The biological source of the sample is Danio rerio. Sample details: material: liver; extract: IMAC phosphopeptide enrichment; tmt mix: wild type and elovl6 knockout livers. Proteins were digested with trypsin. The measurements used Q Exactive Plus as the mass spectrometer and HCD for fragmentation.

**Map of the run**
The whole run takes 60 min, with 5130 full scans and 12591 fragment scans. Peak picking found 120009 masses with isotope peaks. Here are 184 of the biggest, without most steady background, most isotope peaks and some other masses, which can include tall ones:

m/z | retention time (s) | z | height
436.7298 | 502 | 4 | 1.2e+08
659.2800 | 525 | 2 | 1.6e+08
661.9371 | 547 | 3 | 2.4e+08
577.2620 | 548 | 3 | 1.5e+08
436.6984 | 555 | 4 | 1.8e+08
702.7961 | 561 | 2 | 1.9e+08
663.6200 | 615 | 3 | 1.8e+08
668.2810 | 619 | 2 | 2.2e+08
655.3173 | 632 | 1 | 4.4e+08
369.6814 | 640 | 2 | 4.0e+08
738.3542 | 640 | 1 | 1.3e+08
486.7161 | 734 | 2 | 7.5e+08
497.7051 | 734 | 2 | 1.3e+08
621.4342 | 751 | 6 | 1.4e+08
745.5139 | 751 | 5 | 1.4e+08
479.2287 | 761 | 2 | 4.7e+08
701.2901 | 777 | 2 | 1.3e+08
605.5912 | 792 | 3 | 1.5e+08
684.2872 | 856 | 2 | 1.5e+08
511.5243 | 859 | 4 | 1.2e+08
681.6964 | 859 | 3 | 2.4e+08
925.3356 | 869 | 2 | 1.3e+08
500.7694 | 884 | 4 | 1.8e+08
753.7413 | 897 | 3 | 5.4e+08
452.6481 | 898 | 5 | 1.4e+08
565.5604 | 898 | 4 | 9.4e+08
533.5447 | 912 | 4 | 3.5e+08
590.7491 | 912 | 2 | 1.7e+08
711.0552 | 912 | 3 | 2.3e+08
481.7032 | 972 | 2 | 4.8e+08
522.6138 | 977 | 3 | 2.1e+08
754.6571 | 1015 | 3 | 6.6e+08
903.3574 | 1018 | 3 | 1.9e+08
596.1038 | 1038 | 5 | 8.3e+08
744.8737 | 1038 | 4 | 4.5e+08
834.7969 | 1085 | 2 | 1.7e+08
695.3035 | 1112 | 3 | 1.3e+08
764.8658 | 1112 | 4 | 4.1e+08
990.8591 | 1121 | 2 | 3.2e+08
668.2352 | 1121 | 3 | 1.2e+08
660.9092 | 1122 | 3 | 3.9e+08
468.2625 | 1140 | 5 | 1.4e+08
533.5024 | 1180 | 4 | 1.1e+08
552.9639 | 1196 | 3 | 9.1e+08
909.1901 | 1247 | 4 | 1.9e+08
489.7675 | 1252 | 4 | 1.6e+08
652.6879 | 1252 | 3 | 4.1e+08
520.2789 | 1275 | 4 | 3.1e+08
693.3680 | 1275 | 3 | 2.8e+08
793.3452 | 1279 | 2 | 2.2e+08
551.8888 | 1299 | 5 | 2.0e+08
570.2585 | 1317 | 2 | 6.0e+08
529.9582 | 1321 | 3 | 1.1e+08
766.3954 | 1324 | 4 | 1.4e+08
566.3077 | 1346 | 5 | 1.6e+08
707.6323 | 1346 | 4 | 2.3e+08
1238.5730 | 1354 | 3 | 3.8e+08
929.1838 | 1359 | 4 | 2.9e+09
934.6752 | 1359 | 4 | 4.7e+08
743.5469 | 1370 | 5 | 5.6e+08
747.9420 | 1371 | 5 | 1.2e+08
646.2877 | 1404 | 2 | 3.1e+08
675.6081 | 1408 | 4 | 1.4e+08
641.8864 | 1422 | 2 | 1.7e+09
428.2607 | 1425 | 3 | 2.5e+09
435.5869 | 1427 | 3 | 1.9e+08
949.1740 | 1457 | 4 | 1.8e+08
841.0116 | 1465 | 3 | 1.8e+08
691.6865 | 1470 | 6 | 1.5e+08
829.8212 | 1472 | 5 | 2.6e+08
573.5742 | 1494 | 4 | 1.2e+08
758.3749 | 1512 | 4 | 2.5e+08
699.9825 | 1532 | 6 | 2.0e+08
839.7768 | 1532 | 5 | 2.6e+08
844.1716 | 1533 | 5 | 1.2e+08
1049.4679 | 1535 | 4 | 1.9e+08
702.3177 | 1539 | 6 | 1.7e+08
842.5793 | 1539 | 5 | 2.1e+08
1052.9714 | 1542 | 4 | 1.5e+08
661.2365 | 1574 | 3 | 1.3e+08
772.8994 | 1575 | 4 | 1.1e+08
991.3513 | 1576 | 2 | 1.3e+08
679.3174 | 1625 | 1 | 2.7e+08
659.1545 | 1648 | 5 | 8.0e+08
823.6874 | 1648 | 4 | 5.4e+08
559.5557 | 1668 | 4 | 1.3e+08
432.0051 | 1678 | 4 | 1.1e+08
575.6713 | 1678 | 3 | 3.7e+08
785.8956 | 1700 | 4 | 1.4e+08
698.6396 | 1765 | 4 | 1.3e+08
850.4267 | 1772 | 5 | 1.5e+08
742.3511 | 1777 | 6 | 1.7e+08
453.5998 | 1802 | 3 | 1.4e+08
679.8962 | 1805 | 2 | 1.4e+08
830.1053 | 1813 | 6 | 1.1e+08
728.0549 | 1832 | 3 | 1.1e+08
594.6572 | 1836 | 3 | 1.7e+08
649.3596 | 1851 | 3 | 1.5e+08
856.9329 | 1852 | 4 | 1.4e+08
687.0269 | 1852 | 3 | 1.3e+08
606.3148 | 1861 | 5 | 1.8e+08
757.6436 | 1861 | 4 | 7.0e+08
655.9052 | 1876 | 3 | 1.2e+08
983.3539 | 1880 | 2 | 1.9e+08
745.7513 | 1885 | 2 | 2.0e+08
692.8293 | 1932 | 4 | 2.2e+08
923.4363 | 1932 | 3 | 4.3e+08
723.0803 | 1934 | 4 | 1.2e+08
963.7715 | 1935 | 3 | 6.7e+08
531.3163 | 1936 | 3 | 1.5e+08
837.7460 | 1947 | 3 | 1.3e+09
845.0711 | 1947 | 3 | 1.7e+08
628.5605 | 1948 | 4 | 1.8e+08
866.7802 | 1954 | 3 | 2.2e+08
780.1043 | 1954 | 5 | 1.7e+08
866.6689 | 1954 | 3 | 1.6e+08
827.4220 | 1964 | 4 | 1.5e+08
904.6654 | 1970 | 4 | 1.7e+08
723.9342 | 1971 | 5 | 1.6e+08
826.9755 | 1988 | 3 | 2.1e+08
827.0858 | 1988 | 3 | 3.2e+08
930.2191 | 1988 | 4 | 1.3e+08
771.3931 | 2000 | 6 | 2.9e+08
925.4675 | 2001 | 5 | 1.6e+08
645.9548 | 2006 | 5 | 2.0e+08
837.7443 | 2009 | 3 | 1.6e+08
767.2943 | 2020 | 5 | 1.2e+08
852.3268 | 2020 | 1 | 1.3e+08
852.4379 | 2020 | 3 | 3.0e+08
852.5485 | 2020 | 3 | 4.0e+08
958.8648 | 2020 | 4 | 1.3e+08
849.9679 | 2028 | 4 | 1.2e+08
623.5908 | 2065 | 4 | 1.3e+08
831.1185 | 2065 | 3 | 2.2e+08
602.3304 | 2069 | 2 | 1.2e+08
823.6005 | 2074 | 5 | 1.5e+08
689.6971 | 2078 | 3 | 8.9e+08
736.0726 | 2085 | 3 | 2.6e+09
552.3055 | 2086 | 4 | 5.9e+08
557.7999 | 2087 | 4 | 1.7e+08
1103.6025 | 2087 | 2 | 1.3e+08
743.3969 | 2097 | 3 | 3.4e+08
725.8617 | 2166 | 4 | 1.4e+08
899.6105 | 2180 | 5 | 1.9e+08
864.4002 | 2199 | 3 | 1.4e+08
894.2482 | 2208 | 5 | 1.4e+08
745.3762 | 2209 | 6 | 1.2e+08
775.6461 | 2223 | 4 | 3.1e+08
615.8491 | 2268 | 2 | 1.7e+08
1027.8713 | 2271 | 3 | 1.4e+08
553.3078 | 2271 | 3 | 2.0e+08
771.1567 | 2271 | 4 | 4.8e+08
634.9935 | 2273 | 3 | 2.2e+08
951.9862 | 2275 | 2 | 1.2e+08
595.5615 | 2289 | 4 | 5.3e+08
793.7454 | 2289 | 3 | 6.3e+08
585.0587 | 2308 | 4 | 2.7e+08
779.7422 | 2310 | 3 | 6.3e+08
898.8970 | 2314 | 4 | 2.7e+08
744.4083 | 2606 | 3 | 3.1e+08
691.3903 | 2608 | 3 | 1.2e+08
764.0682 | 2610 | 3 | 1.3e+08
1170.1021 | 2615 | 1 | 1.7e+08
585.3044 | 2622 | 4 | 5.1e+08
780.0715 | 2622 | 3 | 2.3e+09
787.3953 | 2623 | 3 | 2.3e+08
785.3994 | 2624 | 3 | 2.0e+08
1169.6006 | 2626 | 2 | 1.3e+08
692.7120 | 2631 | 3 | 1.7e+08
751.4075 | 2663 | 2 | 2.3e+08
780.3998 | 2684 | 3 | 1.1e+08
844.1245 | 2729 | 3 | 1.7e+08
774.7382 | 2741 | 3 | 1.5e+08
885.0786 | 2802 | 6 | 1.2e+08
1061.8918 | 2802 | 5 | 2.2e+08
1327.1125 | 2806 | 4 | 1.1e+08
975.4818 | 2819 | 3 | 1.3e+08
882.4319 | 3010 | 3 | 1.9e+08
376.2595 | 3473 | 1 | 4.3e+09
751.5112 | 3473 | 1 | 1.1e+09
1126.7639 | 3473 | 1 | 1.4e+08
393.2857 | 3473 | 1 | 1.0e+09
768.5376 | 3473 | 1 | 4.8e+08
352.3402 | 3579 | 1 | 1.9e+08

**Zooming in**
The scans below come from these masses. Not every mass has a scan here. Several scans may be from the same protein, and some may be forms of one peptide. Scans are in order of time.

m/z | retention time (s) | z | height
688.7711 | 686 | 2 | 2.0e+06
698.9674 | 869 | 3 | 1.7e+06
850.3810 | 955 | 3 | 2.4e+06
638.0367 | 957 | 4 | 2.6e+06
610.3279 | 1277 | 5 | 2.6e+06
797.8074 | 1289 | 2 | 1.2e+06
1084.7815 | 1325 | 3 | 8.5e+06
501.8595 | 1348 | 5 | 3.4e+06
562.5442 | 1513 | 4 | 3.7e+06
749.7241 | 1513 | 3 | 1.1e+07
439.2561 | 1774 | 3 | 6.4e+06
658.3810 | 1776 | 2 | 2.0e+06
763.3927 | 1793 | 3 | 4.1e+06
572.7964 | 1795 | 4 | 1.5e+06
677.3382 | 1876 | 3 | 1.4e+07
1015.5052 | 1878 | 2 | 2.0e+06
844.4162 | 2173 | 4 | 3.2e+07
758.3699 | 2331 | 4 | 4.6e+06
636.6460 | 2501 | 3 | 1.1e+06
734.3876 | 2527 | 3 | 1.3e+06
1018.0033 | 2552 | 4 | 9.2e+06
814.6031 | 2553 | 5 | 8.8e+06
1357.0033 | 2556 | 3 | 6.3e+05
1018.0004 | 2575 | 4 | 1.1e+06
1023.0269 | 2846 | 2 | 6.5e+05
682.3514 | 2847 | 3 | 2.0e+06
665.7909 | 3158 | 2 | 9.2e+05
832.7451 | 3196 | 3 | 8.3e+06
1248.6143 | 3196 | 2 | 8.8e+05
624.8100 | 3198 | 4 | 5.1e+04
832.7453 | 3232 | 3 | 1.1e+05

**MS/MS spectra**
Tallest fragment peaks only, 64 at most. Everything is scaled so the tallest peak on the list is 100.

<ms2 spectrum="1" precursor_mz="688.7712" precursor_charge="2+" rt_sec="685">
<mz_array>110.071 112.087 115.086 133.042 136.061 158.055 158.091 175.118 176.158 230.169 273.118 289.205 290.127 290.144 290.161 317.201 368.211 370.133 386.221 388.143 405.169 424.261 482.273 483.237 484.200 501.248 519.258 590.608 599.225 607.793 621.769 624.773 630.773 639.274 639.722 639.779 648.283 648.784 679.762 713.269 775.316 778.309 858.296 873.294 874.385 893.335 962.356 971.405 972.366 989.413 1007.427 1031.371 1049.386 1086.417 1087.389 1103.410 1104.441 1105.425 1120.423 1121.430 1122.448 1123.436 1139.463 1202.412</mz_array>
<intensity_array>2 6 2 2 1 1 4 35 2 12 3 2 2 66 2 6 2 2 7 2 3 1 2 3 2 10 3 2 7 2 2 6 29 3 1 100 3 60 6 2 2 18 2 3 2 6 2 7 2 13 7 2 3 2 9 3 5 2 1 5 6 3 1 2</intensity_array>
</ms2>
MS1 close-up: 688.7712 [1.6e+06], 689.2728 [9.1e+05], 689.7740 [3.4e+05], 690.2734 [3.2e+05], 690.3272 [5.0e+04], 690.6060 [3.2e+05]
Best match: [+229.1629]-SS[+79.9663]DGGC[+57.0215]VDDR [almost certain]
From: Rhotekin 2b (rtknb, E7F528)
Peak assignments: 175.12 y1+, 290.14 y2+, 405.17 y3+, 778.31 y7+, 893.34 y8+, 317.20 b1+, 484.20 b2+, 599.23 b3+, 713.27 b5+, 873.29 b6+, 972.37 b7+, 1087.39 b8+, 1202.41 b9+, 158.09 y1-NH3+, 273.12 y2-NH3+, 388.14 y3-NH3+, 962.36 y9-H3PO4+, 386.22 b2-H3PO4+, 501.25 b3-H3PO4+, 775.32 b6-H3PO4+, 874.39 b7-H3PO4+, 989.41 b8-H3PO4+, 1104.44 b9-H3PO4+, 289.21 a1+, 639.78 p-H3PO4++, 679.76 p-H2O++, 112.09 imm(R-NH3), 133.04 imm(C(cam)), 230.17 tag ion

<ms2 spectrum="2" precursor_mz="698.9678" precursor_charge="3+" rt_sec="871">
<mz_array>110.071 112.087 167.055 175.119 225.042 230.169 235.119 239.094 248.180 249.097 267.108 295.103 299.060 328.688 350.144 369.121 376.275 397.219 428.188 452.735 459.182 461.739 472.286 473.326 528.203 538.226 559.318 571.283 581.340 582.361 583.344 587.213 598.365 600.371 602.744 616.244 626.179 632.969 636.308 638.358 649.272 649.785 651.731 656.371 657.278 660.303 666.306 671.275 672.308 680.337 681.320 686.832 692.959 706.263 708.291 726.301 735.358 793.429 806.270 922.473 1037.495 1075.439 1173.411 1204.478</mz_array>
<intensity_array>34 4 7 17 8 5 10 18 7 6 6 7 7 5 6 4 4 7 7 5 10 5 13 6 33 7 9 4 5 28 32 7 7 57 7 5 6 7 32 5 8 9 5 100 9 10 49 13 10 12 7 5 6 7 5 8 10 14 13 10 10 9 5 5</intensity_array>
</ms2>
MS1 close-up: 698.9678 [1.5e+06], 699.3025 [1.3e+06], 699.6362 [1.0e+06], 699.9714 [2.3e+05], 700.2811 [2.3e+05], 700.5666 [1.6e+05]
Best match: no confident match

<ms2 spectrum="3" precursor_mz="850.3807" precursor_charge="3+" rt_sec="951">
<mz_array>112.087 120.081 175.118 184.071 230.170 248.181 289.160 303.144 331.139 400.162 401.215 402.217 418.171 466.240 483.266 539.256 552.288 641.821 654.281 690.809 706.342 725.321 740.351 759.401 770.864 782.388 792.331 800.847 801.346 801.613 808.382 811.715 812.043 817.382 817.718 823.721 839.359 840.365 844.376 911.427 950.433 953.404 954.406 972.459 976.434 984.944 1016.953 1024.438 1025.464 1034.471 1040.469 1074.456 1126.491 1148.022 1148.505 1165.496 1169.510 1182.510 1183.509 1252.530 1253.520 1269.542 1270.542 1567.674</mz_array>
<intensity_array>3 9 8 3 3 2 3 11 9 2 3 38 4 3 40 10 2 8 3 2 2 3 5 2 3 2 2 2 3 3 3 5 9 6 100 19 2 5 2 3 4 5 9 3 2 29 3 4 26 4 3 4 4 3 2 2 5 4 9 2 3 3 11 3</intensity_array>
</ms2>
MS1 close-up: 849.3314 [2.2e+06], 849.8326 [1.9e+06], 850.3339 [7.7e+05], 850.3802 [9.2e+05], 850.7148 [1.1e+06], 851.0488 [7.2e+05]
Best match: [+229.1629]-GDPGPEEEEPGRPHGES[+79.9663]PPNR [almost certain]
From: Coiled-coil domain-containing protein 9 isoform X1 (ccdc9, A0AC58HAW8)
Peak assignments: 175.12 y1+, 289.16 y2+, 483.27 y4+, 690.81 y12++, 1074.46 y19++, 402.22 b2+, 782.39 b6+, 911.43 b7+, 1040.47 b8+, 1169.51 b9+, 740.35 b12++, 950.43 b16++, 466.24 y4-NH3+, 552.29 y5-H3PO4+, 972.46 y9-H3PO4+, 641.82 y12-H3PO4++, 706.34 y13-H3PO4++, 770.86 y14-H3PO4++, 1025.46 y19-H3PO4++, 984.94 b17-H3PO4++, 817.72 p-H3PO4+++, 844.38 p-H2O+++, 112.09 imm(R-NH3), 230.17 tag ion

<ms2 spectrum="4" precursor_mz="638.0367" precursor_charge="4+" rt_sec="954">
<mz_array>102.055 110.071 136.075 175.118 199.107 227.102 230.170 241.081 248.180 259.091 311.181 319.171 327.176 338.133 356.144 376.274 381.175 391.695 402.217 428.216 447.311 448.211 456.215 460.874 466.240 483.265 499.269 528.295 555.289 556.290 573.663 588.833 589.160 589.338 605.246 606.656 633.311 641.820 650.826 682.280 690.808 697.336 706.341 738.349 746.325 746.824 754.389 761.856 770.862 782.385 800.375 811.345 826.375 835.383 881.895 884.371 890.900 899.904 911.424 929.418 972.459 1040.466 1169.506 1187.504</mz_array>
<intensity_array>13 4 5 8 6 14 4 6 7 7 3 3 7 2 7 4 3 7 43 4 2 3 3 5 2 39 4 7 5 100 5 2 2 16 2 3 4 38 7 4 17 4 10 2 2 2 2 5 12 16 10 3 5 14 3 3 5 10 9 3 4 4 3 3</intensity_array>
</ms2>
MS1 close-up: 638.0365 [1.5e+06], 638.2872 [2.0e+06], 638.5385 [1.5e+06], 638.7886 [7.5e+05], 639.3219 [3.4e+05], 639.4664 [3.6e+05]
The same neutral mass as scan 3, at another charge and at about the same time. The peaks in common include that scan's b2+, b6+, b7+, b8+, b9+, y1+, y4+ and y12++.
Best match: [+229.1629]-GDPGPEEEEPGRPHGES[+79.9663]PPNR [almost certain]
From: Coiled-coil domain-containing protein 9 isoform X1 (ccdc9, A0AC58HAW8)
Peak assignments: 175.12 y1+, 483.27 y4+, 690.81 y12++, 460.87 y12+++, 884.37 y15++, 402.22 b2+, 499.27 b3+, 556.29 b4+, 782.39 b6+, 911.42 b7+, 1040.47 b8+, 1169.51 b9+, 466.24 y4-NH3+, 738.35 y7-H3PO4+, 972.46 y9-H3PO4+, 641.82 y12-H3PO4++, 706.34 y13-H3PO4++, 746.33 y13-H2O++, 770.86 y14-H3PO4++, 835.38 y15-H3PO4++, 899.90 y16-H3PO4++, 528.30 a4+, 754.39 a6+, 199.11 PE-CO internal, 227.10 PE internal, 241.08 EE-H2O internal, 259.09 EE internal, 311.18 PGR internal, 338.13 PEE-H2O internal, 356.14 PEE internal, 381.18 PGPE internal, 102.06 imm(E), 110.07 imm(H), 230.17 tag ion, 746.82 y13-H2O++ M+1

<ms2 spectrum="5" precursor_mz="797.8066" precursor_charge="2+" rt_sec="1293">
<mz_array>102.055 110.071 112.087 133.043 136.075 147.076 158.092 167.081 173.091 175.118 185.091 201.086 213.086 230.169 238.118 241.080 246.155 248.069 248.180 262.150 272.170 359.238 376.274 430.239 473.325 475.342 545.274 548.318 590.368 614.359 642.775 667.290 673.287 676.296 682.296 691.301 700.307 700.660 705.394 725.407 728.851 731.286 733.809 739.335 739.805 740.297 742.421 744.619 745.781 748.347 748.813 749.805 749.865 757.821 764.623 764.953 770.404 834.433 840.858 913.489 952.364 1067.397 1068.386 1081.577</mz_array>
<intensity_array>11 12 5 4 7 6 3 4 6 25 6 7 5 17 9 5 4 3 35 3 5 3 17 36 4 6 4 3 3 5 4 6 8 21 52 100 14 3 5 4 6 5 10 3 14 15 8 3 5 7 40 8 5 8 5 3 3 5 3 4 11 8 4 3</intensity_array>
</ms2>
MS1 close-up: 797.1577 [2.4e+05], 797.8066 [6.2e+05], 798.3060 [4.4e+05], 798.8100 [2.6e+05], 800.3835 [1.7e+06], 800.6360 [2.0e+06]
Best match: unknown

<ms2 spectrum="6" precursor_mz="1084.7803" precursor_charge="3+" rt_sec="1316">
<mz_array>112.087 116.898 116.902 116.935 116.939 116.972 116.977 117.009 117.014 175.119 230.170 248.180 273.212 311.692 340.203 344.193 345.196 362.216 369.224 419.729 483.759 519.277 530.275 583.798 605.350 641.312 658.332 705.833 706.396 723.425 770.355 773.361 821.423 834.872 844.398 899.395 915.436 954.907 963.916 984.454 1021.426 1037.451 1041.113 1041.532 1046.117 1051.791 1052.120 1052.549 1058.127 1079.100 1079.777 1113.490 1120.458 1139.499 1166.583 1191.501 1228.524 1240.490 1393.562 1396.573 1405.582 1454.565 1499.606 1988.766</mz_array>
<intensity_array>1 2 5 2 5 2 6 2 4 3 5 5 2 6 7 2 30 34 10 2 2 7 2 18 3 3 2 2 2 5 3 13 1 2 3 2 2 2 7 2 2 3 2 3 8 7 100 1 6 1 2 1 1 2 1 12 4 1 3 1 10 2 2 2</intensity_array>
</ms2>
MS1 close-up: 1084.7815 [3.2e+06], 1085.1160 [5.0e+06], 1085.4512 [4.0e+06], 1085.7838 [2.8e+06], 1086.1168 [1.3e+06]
Best match: no peptide assigned

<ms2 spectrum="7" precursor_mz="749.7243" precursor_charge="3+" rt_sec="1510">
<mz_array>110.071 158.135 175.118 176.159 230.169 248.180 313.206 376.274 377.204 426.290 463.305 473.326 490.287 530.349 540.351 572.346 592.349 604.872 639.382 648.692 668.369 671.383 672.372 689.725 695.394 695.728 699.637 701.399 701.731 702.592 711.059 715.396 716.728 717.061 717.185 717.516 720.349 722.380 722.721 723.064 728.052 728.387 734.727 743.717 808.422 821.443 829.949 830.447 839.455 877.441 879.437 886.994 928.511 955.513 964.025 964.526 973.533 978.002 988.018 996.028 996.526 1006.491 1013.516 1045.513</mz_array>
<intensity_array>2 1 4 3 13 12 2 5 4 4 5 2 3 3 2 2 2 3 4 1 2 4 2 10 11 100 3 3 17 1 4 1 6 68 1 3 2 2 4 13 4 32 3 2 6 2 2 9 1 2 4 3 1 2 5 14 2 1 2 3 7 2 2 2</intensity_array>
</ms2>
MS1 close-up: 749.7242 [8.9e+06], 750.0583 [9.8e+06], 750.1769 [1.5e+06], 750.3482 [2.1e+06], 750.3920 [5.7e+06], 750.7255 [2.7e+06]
Best match: [+229.1629]-M[+15.9949]LPQAK[+229.1629]ES[+79.9663]SEESK[+229.1629] [almost certain]
From: Kininogen-1 isoform X1 (kng1, A0A8M2BIB3)
Peak assignments: 376.27 y1+, 463.31 y2+, 592.35 y3+, 808.42 y5+, 879.44 y11++, 377.20 b1+, 490.29 b2+, 715.40 b4+, 572.35 b6++, 877.44 y6-H3PO4+, 1006.49 y7-H3PO4+, 830.45 y11-H3PO4++, 886.99 y12-H3PO4++, 426.29 b2-CH4SO+, 671.38 b8-H3PO4++, 717.06 p-H3PO4+++, 728.39 p-CH4SO+++, 743.72 p-H2O+++, 230.17 tag ion

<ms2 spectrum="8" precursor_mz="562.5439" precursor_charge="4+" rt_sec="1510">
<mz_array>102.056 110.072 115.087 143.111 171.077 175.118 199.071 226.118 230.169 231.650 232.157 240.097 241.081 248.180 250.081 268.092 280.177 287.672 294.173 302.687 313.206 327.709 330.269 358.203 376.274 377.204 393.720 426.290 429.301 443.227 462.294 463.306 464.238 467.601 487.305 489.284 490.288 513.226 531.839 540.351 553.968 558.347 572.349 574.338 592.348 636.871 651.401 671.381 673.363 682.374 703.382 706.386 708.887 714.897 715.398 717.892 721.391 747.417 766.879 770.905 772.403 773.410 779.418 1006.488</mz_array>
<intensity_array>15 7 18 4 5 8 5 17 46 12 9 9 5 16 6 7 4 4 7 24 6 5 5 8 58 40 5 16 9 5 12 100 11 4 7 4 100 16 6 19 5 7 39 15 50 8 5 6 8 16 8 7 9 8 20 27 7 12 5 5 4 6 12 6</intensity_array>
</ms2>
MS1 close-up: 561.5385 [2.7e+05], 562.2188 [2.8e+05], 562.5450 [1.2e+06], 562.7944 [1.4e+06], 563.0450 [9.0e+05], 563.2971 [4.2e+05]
Same neutral mass as scan 7, in a different charge state and at about the same time. Shared peaks include that scan's b1+, b2+, b4+, b6++, y1+, y2+ and y3+.
Best match: [+229.1629]-M[+15.9949]LPQAK[+229.1629]ES[+79.9663]SEESK[+229.1629] [highly likely] / [+229.1629]-M[+15.9949]LPQAK[+229.1629]ESS[+79.9663]EESK[+229.1629] [less likely]
Positional isomers that this scan does not fully resolve.
From: Kininogen-1 isoform X1 (kng1, A0A8M2BIB3)
Peak assignments for the first candidate: 376.27 y1+, 463.31 y2+, 232.16 y2++, 592.35 y3+, 721.39 y4+, 766.88 y9++, 377.20 b1+, 490.29 b2+, 715.40 b4+, 572.35 b6++, 636.87 b7++, 574.34 y3-H2O+, 287.67 y3-H2O++, 703.38 y4-H2O+, 1006.49 y7-H3PO4+, 682.37 y8-H3PO4++, 717.89 y9-H3PO4++, 426.29 b2-CH4SO+, 651.40 b4-CH4SO+, 671.38 b8-H3PO4++, 714.90 b9-H3PO4++, 779.42 b10-H3PO4++, 462.29 a2+, 226.12 PQ internal, 429.30 AK[+229.1629] internal, 487.31 K[+229.1629]E internal, 102.06 imm(E), 230.17 tag ion

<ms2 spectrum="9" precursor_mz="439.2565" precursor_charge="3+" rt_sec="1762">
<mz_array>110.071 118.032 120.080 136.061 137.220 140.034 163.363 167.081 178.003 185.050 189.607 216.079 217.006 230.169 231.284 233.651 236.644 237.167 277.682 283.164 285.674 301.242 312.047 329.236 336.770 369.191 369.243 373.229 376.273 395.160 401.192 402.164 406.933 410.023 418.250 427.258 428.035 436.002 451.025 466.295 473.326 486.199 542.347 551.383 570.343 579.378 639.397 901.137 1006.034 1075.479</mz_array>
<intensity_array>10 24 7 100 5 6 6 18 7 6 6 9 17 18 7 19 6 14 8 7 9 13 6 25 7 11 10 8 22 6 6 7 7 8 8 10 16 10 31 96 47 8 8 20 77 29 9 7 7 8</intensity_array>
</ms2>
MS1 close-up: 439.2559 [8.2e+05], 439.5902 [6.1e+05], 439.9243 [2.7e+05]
Best match: [+229.1629]-VHIPS[+79.9663]PK[+229.1629] [almost certain]
From: Coiled-coil domain-containing protein 9 isoform X1 (ccdc9, A0AC58HAW8)
Peak assignments: 376.27 y1+, 473.33 y2+, 237.17 y2++, 369.19 y4++, 329.24 b1+, 466.30 b2+, 233.65 b2++, 579.38 b3+, 542.35 y3-H3PO4+, 639.40 y4-H3PO4+, 373.23 b5-H3PO4++, 301.24 a1+, 551.38 a3+, 110.07 imm(H), 230.17 tag ion

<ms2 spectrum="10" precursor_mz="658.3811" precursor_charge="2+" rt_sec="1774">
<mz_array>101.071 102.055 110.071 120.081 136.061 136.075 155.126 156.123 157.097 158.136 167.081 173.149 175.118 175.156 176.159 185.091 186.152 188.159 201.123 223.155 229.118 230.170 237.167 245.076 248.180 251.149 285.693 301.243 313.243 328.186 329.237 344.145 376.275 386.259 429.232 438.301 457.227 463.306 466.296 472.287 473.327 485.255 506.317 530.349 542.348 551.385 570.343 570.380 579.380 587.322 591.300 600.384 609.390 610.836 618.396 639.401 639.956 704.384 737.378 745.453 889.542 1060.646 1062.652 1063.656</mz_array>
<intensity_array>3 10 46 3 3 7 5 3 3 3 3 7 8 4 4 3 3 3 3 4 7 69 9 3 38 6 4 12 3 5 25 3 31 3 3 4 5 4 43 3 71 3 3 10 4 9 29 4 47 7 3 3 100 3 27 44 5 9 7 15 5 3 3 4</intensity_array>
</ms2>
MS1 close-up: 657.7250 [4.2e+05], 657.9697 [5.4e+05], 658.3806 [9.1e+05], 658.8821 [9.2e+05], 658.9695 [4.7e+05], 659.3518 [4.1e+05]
Same neutral mass as scan 9, in a different charge state and at about the same time. Shared peaks include scan 9's b1+, b2+, b3+, y1+ and y2+.
Best match: [+229.1629]-VHIPS[+79.9663]PK[+229.1629] [almost certain]
From: Coiled-coil domain-containing protein 9 isoform X1 (ccdc9, A0AC58HAW8)
Peak assignments: 376.28 y1+, 473.33 y2+, 737.38 y4+, 329.24 b1+, 466.30 b2+, 579.38 b3+, 542.35 y3-H3PO4+, 639.40 y4-H3PO4+, 889.54 y6-H3PO4+, 485.26 y6-H2O++, 745.45 b5-H3PO4+, 301.24 a1+, 438.30 a2+, 551.39 a3+, 609.39 p-H3PO4++, 223.16 HI-CO internal, 251.15 HI internal, 110.07 imm(H), 230.17 tag ion

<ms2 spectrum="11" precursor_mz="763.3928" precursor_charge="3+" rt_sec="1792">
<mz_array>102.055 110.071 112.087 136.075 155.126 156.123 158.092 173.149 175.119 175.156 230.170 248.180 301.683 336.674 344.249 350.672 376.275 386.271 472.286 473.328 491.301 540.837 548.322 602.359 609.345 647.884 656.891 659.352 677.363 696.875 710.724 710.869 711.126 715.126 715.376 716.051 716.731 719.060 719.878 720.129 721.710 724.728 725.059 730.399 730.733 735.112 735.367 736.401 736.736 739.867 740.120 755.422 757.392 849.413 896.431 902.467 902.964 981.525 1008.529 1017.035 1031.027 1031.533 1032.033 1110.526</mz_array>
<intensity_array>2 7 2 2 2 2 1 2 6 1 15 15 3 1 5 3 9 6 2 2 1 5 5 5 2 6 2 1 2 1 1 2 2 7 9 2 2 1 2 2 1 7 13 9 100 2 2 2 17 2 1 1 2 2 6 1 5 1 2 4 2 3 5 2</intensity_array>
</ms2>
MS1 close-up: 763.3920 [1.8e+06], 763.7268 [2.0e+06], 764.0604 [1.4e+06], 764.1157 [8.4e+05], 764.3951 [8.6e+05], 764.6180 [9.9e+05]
Best match: [+229.1629]-RPGGK[+229.1629]GS[+79.9663]VDMTLSMTGR [highly likely]
From: Coiled-coil domain-containing protein 9 isoform X1 (ccdc9, A0AC58HAW8)
Peak assignments: 175.12 y1+, 896.43 y8+, 1110.53 y10+, 386.27 b1+, 696.88 b9++, 158.09 y1-NH3+, 902.96 y16-H3PO4++, 540.84 b7-H3PO4++, 647.88 b9-H3PO4++, 730.73 p-H3PO4+++, 757.39 p-H2O+++, 112.09 imm(R-NH3), 230.17 tag ion

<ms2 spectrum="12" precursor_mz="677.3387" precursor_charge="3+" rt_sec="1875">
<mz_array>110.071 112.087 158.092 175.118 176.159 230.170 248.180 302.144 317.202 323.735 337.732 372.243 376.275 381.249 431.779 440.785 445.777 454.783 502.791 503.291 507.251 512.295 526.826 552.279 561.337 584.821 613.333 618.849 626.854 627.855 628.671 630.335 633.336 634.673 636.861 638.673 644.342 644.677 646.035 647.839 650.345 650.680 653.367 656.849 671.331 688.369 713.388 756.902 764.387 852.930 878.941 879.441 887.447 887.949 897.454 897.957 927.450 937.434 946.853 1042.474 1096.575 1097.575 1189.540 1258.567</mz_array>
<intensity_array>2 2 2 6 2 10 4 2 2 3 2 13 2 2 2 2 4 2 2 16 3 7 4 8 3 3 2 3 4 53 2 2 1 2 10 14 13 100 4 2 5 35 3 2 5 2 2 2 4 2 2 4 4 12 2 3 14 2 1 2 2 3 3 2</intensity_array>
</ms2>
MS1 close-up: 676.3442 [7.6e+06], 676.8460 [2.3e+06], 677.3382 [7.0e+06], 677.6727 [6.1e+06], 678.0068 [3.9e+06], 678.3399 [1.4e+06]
Best match: [+229.1629]-SK[+229.1629]S[+79.9663]FDYGSLSTGSR [almost certain]
From: Transcription factor HIVEP2a isoform X1 (hivep2a, A0AC58I3W1)
Peak assignments: 175.12 y1+, 507.25 y5+, 764.39 y8+, 927.45 y9+, 1042.47 y10+, 1189.54 y11+, 317.20 b1+, 337.73 b2++, 552.28 b5++, 158.09 y1-NH3+, 302.14 y3-NH3+, 1258.57 y12-H3PO4+, 372.24 b3-H3PO4++, 445.78 b4-H3PO4++, 503.29 b5-H3PO4++, 584.82 b6-H3PO4++, 613.33 b7-H3PO4++, 656.85 b8-H3PO4++, 713.39 b9-H3PO4++, 756.90 b10-H3PO4++, 644.68 p-H3PO4+++, 671.33 p-H2O+++, 112.09 imm(R-NH3), 230.17 tag ion

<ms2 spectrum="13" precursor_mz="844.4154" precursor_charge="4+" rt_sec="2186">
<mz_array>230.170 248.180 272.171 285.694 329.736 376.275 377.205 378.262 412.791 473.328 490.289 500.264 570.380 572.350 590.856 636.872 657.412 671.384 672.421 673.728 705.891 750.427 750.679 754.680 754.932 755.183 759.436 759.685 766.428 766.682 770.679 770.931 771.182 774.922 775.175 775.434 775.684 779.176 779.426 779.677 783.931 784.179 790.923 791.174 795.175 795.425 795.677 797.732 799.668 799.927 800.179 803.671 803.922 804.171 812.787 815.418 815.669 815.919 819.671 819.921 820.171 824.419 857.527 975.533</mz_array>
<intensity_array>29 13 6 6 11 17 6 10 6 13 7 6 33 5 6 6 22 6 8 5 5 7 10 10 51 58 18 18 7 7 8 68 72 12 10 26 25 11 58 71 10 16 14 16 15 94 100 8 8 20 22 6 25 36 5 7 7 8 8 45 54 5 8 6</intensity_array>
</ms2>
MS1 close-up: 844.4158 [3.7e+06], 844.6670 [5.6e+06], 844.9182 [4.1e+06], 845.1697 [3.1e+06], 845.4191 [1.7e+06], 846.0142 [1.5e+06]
Compared with scan 7, the neutral mass is about 1127.48 Da heavier. Shared peaks include that scan's b1+, b2+, b6++ and y1+.
Best match: [+229.1629]-M[+15.9949]LPQAK[+229.1629]ES[+79.9663]S[+79.9663]EES[+79.9663]K[+229.1629]ESISPPK[+229.1629] [about even] / [+229.1629]-M[+15.9949]LPQAK[+229.1629]ES[+79.9663]SEES[+79.9663]K[+229.1629]ES[+79.9663]ISPPK[+229.1629] [less likely] / [+229.1629]-M[+15.9949]LPQAK[+229.1629]ES[+79.9663]S[+79.9663]EESK[+229.1629]ES[+79.9663]ISPPK[+229.1629] [less likely] / [+229.1629]-M[+15.9949]LPQAK[+229.1629]ESS[+79.9663]EES[+79.9663]K[+229.1629]ES[+79.9663]ISPPK[+229.1629] [less likely]
Positional isomers that this scan does not fully resolve.
From: Kininogen-1 isoform X1 (kng1, A0A8M2BIB3), if the peptide is right
Peak assignments for the first candidate: 376.28 y1+, 473.33 y2+, 570.38 y3+, 285.69 y3++, 657.41 y4+, 857.53 y6+, 672.42 y8++, 377.21 b1+, 490.29 b2+, 572.35 b6++, 636.87 b7++, 671.38 b8-H3PO4++, 819.92 p-H3PO4++++, 230.17 tag ion, 820.17 p-H3PO4++++ M+1

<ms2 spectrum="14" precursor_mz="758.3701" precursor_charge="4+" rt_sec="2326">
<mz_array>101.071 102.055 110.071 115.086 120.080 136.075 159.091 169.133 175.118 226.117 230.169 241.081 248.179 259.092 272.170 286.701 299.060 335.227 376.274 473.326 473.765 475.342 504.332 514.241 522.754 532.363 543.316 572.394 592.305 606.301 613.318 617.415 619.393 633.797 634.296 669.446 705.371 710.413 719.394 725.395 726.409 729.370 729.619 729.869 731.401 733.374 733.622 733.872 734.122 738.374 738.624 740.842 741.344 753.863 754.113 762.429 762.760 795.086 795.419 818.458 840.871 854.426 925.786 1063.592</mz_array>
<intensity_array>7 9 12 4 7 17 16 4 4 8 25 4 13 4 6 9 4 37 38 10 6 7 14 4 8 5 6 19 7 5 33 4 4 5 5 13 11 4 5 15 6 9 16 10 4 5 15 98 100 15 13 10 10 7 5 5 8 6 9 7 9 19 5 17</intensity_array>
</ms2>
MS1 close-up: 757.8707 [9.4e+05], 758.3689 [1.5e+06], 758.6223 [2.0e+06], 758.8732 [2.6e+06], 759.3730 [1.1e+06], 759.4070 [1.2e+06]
Best match: unidentified

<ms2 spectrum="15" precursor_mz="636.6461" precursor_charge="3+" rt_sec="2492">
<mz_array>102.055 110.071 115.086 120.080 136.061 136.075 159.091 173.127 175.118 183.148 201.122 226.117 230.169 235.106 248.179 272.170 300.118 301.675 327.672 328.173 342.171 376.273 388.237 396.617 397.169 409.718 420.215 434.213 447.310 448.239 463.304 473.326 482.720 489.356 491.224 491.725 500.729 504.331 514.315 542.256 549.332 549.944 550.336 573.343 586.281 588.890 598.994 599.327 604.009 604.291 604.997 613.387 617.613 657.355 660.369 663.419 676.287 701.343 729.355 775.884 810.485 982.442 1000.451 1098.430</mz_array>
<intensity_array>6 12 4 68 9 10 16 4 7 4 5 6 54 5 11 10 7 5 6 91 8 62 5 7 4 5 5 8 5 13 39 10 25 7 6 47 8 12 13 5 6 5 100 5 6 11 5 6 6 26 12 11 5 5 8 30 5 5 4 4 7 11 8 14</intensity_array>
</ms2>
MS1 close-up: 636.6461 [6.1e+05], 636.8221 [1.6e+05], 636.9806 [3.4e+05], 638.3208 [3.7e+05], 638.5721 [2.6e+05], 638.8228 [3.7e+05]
Best match: [+229.1629]-MSSS[+79.9663]PPSDFLSSK[+229.1629] [more likely than not] / [+229.1629]-MSS[+79.9663]SPPSDFLSSK[+229.1629] [less likely]
Positional isomers that this scan does not fully resolve.
From: Transcription factor HIVEP2a isoform X1 (hivep2a, A0AC58I3W1)
Peak assignments for the first candidate: 376.27 y1+, 463.30 y2+, 550.34 y3+, 663.42 y4+, 810.49 y5+, 448.24 b2+, 1098.43 b8+, 604.29 b4-H3PO4+, 701.34 b5-H3PO4+, 1000.45 b8-H3PO4+, 300.12 PSD internal, 397.17 PPSD internal, 120.08 imm(F), 230.17 tag ion

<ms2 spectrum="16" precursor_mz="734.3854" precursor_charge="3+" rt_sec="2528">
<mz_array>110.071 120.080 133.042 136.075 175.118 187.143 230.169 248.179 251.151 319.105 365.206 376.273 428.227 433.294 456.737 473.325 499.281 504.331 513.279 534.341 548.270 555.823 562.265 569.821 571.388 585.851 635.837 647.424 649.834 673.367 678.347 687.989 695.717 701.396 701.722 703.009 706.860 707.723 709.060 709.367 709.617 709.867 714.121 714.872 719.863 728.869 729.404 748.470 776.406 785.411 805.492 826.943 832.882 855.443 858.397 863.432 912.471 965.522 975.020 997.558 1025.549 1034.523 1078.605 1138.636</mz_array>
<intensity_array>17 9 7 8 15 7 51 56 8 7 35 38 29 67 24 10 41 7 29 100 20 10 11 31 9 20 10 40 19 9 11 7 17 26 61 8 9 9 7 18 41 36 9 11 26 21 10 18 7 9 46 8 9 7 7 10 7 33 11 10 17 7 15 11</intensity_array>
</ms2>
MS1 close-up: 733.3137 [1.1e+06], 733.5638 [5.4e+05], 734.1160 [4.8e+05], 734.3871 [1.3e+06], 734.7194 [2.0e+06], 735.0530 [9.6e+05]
Best match: [+229.1629]-RDLDGS[+79.9663]GILC[+57.0215]GTLTGK[+229.1629] [almost certain]
From: MAGUK p55 subfamily member 6a isoform X2 (pals2a, A0AC58HFX7)
Peak assignments: 376.27 y1+, 433.29 y2+, 534.34 y3+, 647.42 y4+, 748.47 y5+, 805.49 y6+, 965.52 y7+, 1078.61 y8+, 251.15 b2++, 729.40 b4+, 365.21 b4++, 562.27 b8++, 855.44 b6-H3PO4+, 428.23 b6-H3PO4++, 912.47 b7-H3PO4+, 456.74 b7-H3PO4++, 1025.55 b8-H3PO4+, 513.28 b8-H3PO4++, 1138.64 b9-H3PO4+, 569.82 b9-H3PO4++, 649.83 b10-H3PO4++, 678.35 b11-H3PO4++, 728.87 b12-H3PO4++, 785.41 b13-H3PO4++, 701.72 p-H3PO4+++, 319.11 C[+57.0215]GT internal, 133.04 imm(C(cam)), 230.17 tag ion

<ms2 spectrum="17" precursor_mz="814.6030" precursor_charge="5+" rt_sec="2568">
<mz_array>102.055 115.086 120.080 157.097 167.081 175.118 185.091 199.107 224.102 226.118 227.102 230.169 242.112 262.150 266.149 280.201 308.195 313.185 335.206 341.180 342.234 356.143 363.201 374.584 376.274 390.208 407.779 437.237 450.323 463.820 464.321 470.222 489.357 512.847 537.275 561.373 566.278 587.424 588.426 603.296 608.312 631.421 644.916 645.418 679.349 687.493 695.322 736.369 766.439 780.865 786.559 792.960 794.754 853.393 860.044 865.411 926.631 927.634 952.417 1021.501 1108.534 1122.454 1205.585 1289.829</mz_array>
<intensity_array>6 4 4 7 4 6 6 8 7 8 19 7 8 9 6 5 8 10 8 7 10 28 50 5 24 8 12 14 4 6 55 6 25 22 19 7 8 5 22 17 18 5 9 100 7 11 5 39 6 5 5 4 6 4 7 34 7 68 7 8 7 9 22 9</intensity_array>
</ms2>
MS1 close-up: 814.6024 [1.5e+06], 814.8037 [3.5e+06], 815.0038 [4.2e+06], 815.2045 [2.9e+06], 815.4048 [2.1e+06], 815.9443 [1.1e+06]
Best match: [+229.1629]-K[+229.1629]QVIPPPAPPIEEENDS[+79.9663]EPEEPSGVEGAAFQSR [almost certain]
From: Lysine-specific histone demethylase (kdm1a, A0A0P0UQI8)
Peak assignments: 175.12 y1+, 262.15 y2+, 390.21 y3+, 537.28 y4+, 608.31 y5+, 679.35 y6+, 736.37 y7+, 865.41 y8+, 1021.50 y10+, 1108.53 y11+, 1205.59 y12+, 603.30 y12++, 780.87 y15++, 587.42 b1+, 407.78 b3++, 927.63 b4+, 464.32 b4++, 512.85 b5++, 561.37 b6++, 1289.83 b8+, 645.42 b8++, 687.49 a2+, 786.56 a3+, 157.10 GV internal, 167.08 PS-H2O internal, 185.09 PS internal, 199.11 EP-CO internal, 224.10 PSG-H2O internal, 227.10 EP internal, 242.11 PSG internal, 266.15 PPA internal, 308.20 IPP internal, 341.18 PSGV internal, 356.14 EPE internal, 363.20 PPPA internal, 437.24 PPIE internal, 470.22 PSGVE internal, 566.28 PPIEE internal, 695.32 PPIEEE internal, 102.06 imm(E), 120.08 imm(F), 230.17 tag ion

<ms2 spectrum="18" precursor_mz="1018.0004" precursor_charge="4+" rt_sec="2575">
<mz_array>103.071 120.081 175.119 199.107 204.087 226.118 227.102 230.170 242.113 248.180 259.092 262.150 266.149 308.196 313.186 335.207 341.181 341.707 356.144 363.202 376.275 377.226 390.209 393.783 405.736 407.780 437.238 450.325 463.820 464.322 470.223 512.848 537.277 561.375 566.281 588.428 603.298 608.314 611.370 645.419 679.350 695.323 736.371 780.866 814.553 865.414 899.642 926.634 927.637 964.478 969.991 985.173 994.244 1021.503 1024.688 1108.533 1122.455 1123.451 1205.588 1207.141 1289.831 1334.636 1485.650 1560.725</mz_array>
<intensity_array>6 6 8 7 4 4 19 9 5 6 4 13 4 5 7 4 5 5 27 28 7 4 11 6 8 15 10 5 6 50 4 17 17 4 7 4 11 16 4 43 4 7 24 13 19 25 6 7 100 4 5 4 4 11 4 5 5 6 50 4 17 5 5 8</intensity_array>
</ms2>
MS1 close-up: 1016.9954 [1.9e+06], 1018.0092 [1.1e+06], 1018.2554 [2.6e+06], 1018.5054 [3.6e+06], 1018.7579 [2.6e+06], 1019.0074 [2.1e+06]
Same neutral mass as scan 17, at another charge and at about the same time. Shared peaks include that scan's y6+, y7+, y8+, y10+, y11+, y12+, y12++ and y15++.
Best match: [+229.1629]-K[+229.1629]QVIPPPAPPIEEENDS[+79.9663]EPEEPSGVEGAAFQSR [almost certain]
From: Lysine-specific histone demethylase (kdm1a, A0A0P0UQI8)
Peak assignments: 175.12 y1+, 262.15 y2+, 390.21 y3+, 537.28 y4+, 608.31 y5+, 679.35 y6+, 736.37 y7+, 865.41 y8+, 964.48 y9+, 1021.50 y10+, 1108.53 y11+, 1205.59 y12+, 603.30 y12++, 1334.64 y13+, 1560.73 y15+, 780.87 y15++, 814.55 b3+, 407.78 b3++, 927.64 b4+, 464.32 b4++, 1024.69 b5+, 512.85 b5++, 561.38 b6++, 1289.83 b8+, 645.42 b8++, 899.64 a4+, 199.11 EP-CO internal, 227.10 EP internal, 242.11 PSG internal, 259.09 EE internal, 266.15 PPA internal, 308.20 IPP internal, 341.18 PSGV internal, 356.14 EPE internal, 363.20 PPPA internal, 437.24 PPIE internal, 470.22 PSGVE internal, 566.28 PPIEE internal, 695.32 PPIEEE internal, 120.08 imm(F), 230.17 tag ion

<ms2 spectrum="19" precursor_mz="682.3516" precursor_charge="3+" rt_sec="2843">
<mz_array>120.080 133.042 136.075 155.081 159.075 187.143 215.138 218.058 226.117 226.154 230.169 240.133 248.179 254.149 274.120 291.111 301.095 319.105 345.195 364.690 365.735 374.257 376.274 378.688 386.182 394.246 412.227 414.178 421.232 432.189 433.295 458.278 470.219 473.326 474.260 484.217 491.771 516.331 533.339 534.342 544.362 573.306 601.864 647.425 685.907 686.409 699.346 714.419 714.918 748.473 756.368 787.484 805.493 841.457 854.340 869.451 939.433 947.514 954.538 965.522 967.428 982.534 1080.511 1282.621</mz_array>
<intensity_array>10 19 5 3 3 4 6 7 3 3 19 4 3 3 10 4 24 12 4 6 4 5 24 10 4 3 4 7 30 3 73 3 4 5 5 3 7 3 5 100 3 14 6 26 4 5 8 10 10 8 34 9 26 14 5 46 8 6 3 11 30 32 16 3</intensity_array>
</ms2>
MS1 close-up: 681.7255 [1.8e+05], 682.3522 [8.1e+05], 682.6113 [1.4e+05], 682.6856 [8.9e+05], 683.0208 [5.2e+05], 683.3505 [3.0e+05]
Relative to scan 16, the neutral mass is about 156.10 Da lighter. Recurring here: scan 16's y1+, y2+, y3+, y4+, y5+, y6+ and y7+. Moved by the same mass: that scan's b4+ to 573.31 (b3+ here).
Best match: [+229.1629]-DLDGS[+79.9663]GILC[+57.0215]GTLTGK[+229.1629] [almost certain]
From: MAGUK p55 subfamily member 6a isoform X2 (pals2a, A0AC58HFX7)
Peak assignments: 376.27 y1+, 433.30 y2+, 534.34 y3+, 647.43 y4+, 748.47 y5+, 805.49 y6+, 965.52 y7+, 345.20 b1+, 458.28 b2+, 573.31 b3+, 854.34 b6+, 967.43 b7+, 1080.51 b8+, 516.33 y3-H2O+, 365.74 y5-H2O++, 787.48 y6-H2O+, 394.25 y6-H2O++, 947.51 y7-H2O+, 474.26 y7-H2O++, 699.35 b5-H3PO4+, 756.37 b6-H3PO4+, 869.45 b7-H3PO4+, 982.53 b8-H3PO4+, 939.43 a7+, 159.08 GT internal, 187.14 TL-CO internal, 215.14 TL internal, 218.06 C[+57.0215]G internal, 274.12 LC[+57.0215] internal, 301.10 C[+57.0215]GT-H2O internal, 319.11 C[+57.0215]GT internal, 432.19 LC[+57.0215]GT internal, 133.04 imm(C(cam)), 230.17 tag ion

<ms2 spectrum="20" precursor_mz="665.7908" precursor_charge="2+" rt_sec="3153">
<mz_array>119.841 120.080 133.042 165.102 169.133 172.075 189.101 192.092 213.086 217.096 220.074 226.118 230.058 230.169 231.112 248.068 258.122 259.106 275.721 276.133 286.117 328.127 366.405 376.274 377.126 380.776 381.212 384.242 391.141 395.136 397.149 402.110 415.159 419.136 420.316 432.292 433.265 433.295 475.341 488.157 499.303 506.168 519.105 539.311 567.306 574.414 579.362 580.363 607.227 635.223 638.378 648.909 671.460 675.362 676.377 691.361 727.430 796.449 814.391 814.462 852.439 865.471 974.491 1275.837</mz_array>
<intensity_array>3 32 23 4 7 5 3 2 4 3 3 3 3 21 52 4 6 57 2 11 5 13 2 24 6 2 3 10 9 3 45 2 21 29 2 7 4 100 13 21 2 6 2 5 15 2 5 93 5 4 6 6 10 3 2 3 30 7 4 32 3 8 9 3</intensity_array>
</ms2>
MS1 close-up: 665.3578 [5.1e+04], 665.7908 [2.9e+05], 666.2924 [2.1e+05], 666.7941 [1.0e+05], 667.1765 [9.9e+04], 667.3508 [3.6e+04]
Best match: [+42.0106]-S[+79.9663]FC[+57.0215]SFFGK[+229.1629] [almost certain]
From: Methionine-R-sulfoxide reductase B1b (msrb1b, A0A8M1NEL1)
Peak assignments: 376.27 y1+, 433.30 y2+, 580.36 y3+, 727.43 y4+, 814.46 y5+, 974.49 y6+, 796.45 y5-H2O+, 259.11 b2-H3PO4+, 419.14 b3-H3PO4+, 506.17 b4-H3PO4+, 220.07 C[+57.0215]S-CO internal, 230.06 C[+57.0215]S-H2O internal, 248.07 C[+57.0215]S internal, 377.13 FC[+57.0215]S-H2O internal, 395.14 FC[+57.0215]S internal, 120.08 imm(F), 133.04 imm(C(cam)), 230.17 tag ion

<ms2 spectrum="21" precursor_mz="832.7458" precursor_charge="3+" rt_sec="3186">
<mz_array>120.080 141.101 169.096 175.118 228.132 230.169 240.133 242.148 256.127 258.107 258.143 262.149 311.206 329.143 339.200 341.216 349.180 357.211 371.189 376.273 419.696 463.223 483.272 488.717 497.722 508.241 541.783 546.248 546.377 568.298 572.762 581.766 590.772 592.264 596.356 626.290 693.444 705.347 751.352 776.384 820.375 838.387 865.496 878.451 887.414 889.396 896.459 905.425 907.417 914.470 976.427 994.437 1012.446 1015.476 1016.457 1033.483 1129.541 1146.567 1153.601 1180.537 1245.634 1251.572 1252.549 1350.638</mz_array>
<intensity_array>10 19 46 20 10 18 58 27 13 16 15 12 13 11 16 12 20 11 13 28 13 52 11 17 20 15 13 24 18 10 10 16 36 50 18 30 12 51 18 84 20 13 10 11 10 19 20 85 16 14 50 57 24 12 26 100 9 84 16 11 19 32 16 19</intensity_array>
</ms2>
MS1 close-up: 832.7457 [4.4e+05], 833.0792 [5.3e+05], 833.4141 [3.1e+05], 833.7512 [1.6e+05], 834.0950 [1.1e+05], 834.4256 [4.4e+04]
Best match: [+229.1629]-PSS[+79.9663]LGSSSPAAVLQEALENSSR [about even] / [+229.1629]-PS[+79.9663]SLGSSSPAAVLQEALENSSR [about even]
Positional isomers that this scan does not fully resolve.
From: Nuclear pore complex protein Nup155 (nup155, Q7ZW07)
Peak assignments for the first candidate: 175.12 y1+, 262.15 y2+, 349.18 y3+, 463.22 y4+, 592.26 y5+, 705.35 y6+, 776.38 y7+, 905.43 y8+, 1033.48 y9+, 1146.57 y10+, 1245.63 y11+, 751.35 b5+, 838.39 b6+, 1012.45 b8+, 1180.54 b10+, 1251.57 b11+, 1350.64 b12+, 887.41 y8-H2O+, 1015.48 y9-H2O+, 1016.46 y9-NH3+, 508.24 y9-H2O++, 1129.54 y10-NH3+, 483.27 b3-H3PO4+, 596.36 b4-H3PO4+, 820.38 b6-H2O+, 914.47 b8-H3PO4+, 994.44 b8-H2O+, 1153.60 b11-H3PO4+, 141.10 PA-CO internal, 169.10 PA internal, 240.13 PAA internal, 242.15 LQ internal, 256.13 SPA internal, 258.11 QE internal, 258.14 LGS internal, 329.14 QEA internal, 339.20 PAAV internal, 341.22 VLQ internal, 371.19 LQE internal, 230.17 tag ion

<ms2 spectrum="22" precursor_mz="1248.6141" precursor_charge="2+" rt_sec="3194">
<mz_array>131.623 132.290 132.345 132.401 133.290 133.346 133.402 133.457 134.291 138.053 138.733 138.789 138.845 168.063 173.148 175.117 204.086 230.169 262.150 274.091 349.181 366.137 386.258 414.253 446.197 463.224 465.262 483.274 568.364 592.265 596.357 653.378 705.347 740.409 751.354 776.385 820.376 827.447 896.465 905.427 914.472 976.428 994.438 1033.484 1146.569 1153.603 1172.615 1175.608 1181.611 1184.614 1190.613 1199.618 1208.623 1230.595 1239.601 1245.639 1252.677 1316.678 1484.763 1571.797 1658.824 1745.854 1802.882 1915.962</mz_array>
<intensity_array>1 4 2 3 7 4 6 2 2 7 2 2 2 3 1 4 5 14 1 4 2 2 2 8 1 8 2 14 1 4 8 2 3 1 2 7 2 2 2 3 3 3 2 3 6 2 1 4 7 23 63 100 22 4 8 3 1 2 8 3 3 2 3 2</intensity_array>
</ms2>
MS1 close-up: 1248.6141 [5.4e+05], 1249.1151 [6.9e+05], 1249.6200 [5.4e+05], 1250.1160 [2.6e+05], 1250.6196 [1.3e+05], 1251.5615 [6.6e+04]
Best match: [+229.1629]-PSS[+79.9663]LGSSSPAAVLQEALENSSR [highly likely]
From: Nuclear pore complex protein Nup155 (nup155, Q7ZW07)
Peak assignments: 175.12 y1+, 262.15 y2+, 349.18 y3+, 463.22 y4+, 592.27 y5+, 705.35 y6+, 776.39 y7+, 905.43 y8+, 1033.48 y9+, 1146.57 y10+, 1245.64 y11+, 1316.68 y12+, 1484.76 y14+, 1571.80 y15+, 1658.82 y16+, 1745.85 y17+, 1802.88 y18+, 1915.96 y19+, 414.25 b2+, 751.35 b5+, 446.20 y4-NH3+, 483.27 b3-H3PO4+, 596.36 b4-H3PO4+, 653.38 b5-H3PO4+, 740.41 b6-H3PO4+, 820.38 b6-H2O+, 827.45 b7-H3PO4+, 914.47 b8-H3PO4+, 994.44 b8-H2O+, 1153.60 b11-H3PO4+, 1252.68 b12-H3PO4+, 386.26 a2+, 1199.62 p-H3PO4++, 1239.60 p-H2O++, 230.17 tag ion

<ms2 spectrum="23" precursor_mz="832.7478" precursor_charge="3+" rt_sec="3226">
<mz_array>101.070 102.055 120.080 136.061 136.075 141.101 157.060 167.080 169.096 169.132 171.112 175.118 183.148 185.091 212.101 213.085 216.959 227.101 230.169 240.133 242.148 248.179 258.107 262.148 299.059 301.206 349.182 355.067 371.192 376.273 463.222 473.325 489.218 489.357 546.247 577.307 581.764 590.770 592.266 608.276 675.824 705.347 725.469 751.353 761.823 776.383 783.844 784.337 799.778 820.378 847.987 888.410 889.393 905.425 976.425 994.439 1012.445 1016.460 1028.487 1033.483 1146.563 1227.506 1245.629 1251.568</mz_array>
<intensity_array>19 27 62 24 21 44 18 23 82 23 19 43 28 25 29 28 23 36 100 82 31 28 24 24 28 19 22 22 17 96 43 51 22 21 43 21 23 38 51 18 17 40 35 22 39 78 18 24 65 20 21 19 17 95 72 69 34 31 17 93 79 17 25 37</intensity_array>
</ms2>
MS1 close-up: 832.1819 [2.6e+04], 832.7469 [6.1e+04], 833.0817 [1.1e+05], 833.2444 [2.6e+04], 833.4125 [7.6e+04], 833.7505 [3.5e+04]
Same neutral mass as scan 22, in a different charge state. Shared peaks include scan 22's y4+, y5+, y6+, y7+, y8+, y9+, y10+ and y11+.
Best match: [+229.1629]-PSS[+79.9663]LGSSSPAAVLQEALENSSR [about even] / [+229.1629]-PS[+79.9663]SLGSSSPAAVLQEALENSSR [about even]
Positional isomers that this scan does not fully resolve.
From: Nuclear pore complex protein Nup155 (nup155, Q7ZW07)
Peak assignments for the first candidate: 175.12 y1+, 262.15 y2+, 349.18 y3+, 463.22 y4+, 592.27 y5+, 705.35 y6+, 776.38 y7+, 905.43 y8+, 1033.48 y9+, 1146.56 y10+, 1245.63 y11+, 751.35 b5+, 1012.45 b8+, 1251.57 b11+, 1016.46 y9-NH3+, 820.38 b6-H2O+, 994.44 b8-H2O+, 240.13 PAA internal, 242.15 AAV internal, 371.19 LQE internal, 101.07 imm(Q), 102.06 imm(E), 230.17 tag ion

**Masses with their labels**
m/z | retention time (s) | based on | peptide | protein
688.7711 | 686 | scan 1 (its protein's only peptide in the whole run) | [+229.1629]-SS[+79.9663]DGGC[+57.0215]VDDR | rtknb (rests on one peptide)
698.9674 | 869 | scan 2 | unknown | -
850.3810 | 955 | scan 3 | [+229.1629]-GDPGPEEEEPGRPHGES[+79.9663]PPNR | ccdc9
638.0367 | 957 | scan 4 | [+229.1629]-GDPGPEEEEPGRPHGES[+79.9663]PPNR | ccdc9
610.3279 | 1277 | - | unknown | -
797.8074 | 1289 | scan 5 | unknown | -
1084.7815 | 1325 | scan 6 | unknown | -
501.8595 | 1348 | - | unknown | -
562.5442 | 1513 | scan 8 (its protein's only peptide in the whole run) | [+229.1629]-M[+15.9949]LPQAK[+229.1629]ES[+79.9663]SEESK[+229.1629] (site uncertain) | kng1 (rests on one peptide)
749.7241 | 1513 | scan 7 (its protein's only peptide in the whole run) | [+229.1629]-M[+15.9949]LPQAK[+229.1629]ES[+79.9663]SEESK[+229.1629] | kng1 (rests on one peptide)
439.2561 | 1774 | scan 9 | [+229.1629]-VHIPS[+79.9663]PK[+229.1629] | ccdc9
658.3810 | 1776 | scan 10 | [+229.1629]-VHIPS[+79.9663]PK[+229.1629] | ccdc9
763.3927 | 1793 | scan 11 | [+229.1629]-RPGGK[+229.1629]GS[+79.9663]VDMTLSMTGR | ccdc9
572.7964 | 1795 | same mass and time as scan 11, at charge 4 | [+229.1629]-RPGGK[+229.1629]GS[+79.9663]VDMTLSMTGR | ccdc9
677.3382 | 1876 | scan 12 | [+229.1629]-SK[+229.1629]S[+79.9663]FDYGSLSTGSR | hivep2a
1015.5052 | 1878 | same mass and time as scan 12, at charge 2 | [+229.1629]-SK[+229.1629]S[+79.9663]FDYGSLSTGSR | hivep2a
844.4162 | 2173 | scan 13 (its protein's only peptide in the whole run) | [+229.1629]-M[+15.9949]LPQAK[+229.1629]ES[+79.9663]S[+79.9663]EES[+79.9663]K[+229.1629]ESISPPK[+229.1629] (uncertain) | kng1, if the peptide is right (rests on one peptide)
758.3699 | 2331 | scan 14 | unknown | -
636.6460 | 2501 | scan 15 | [+229.1629]-MSSS[+79.9663]PPSDFLSSK[+229.1629] (site uncertain) | hivep2a
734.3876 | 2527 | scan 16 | [+229.1629]-RDLDGS[+79.9663]GILC[+57.0215]GTLTGK[+229.1629] | pals2a
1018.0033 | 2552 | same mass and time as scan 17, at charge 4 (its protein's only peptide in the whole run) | [+229.1629]-K[+229.1629]QVIPPPAPPIEEENDS[+79.9663]EPEEPSGVEGAAFQSR | kdm1a (rests on one peptide)
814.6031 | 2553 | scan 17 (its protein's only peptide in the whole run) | [+229.1629]-K[+229.1629]QVIPPPAPPIEEENDS[+79.9663]EPEEPSGVEGAAFQSR | kdm1a (rests on one peptide)
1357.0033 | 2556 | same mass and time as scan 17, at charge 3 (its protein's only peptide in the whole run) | [+229.1629]-K[+229.1629]QVIPPPAPPIEEENDS[+79.9663]EPEEPSGVEGAAFQSR | kdm1a (rests on one peptide)
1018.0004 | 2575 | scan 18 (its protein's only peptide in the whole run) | [+229.1629]-K[+229.1629]QVIPPPAPPIEEENDS[+79.9663]EPEEPSGVEGAAFQSR | kdm1a (rests on one peptide)
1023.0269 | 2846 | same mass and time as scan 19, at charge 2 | [+229.1629]-DLDGS[+79.9663]GILC[+57.0215]GTLTGK[+229.1629] | pals2a
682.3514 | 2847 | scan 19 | [+229.1629]-DLDGS[+79.9663]GILC[+57.0215]GTLTGK[+229.1629] | pals2a
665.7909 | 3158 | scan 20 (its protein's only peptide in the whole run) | [+42.0106]-S[+79.9663]FC[+57.0215]SFFGK[+229.1629] | msrb1b (rests on one peptide)
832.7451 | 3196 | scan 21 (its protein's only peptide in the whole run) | [+229.1629]-PSS[+79.9663]LGSSSPAAVLQEALENSSR (site uncertain) | nup155 (rests on one peptide)
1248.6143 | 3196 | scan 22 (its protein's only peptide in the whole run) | [+229.1629]-PSS[+79.9663]LGSSSPAAVLQEALENSSR | nup155 (rests on one peptide)
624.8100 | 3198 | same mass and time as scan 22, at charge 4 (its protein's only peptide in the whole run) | [+229.1629]-PSS[+79.9663]LGSSSPAAVLQEALENSSR | nup155 (rests on one peptide)
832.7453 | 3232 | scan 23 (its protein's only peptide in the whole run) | [+229.1629]-PSS[+79.9663]LGSSSPAAVLQEALENSSR (site uncertain) | nup155 (rests on one peptide)

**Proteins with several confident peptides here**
- Scans 3, 4, 9, 10 and 11: 3 peptides of Coiled-coil domain-containing protein 9 isoform X1 (ccdc9, A0AC58HAW8). These scans cover residues 101-121, 283-299 and 523-529 of its 685 residues.
- Scans 12 and 15: 2 peptides of Transcription factor HIVEP2a isoform X1 (hivep2a, A0AC58I3W1). These scans cover residues 967-980 and 1410-1422 of its 2323 residues.
- Scans 16 and 19: 2 peptides of MAGUK p55 subfamily member 6a isoform X2 (pals2a, A0AC58HFX7). These scans cover residues 431-446 of its 683 residues.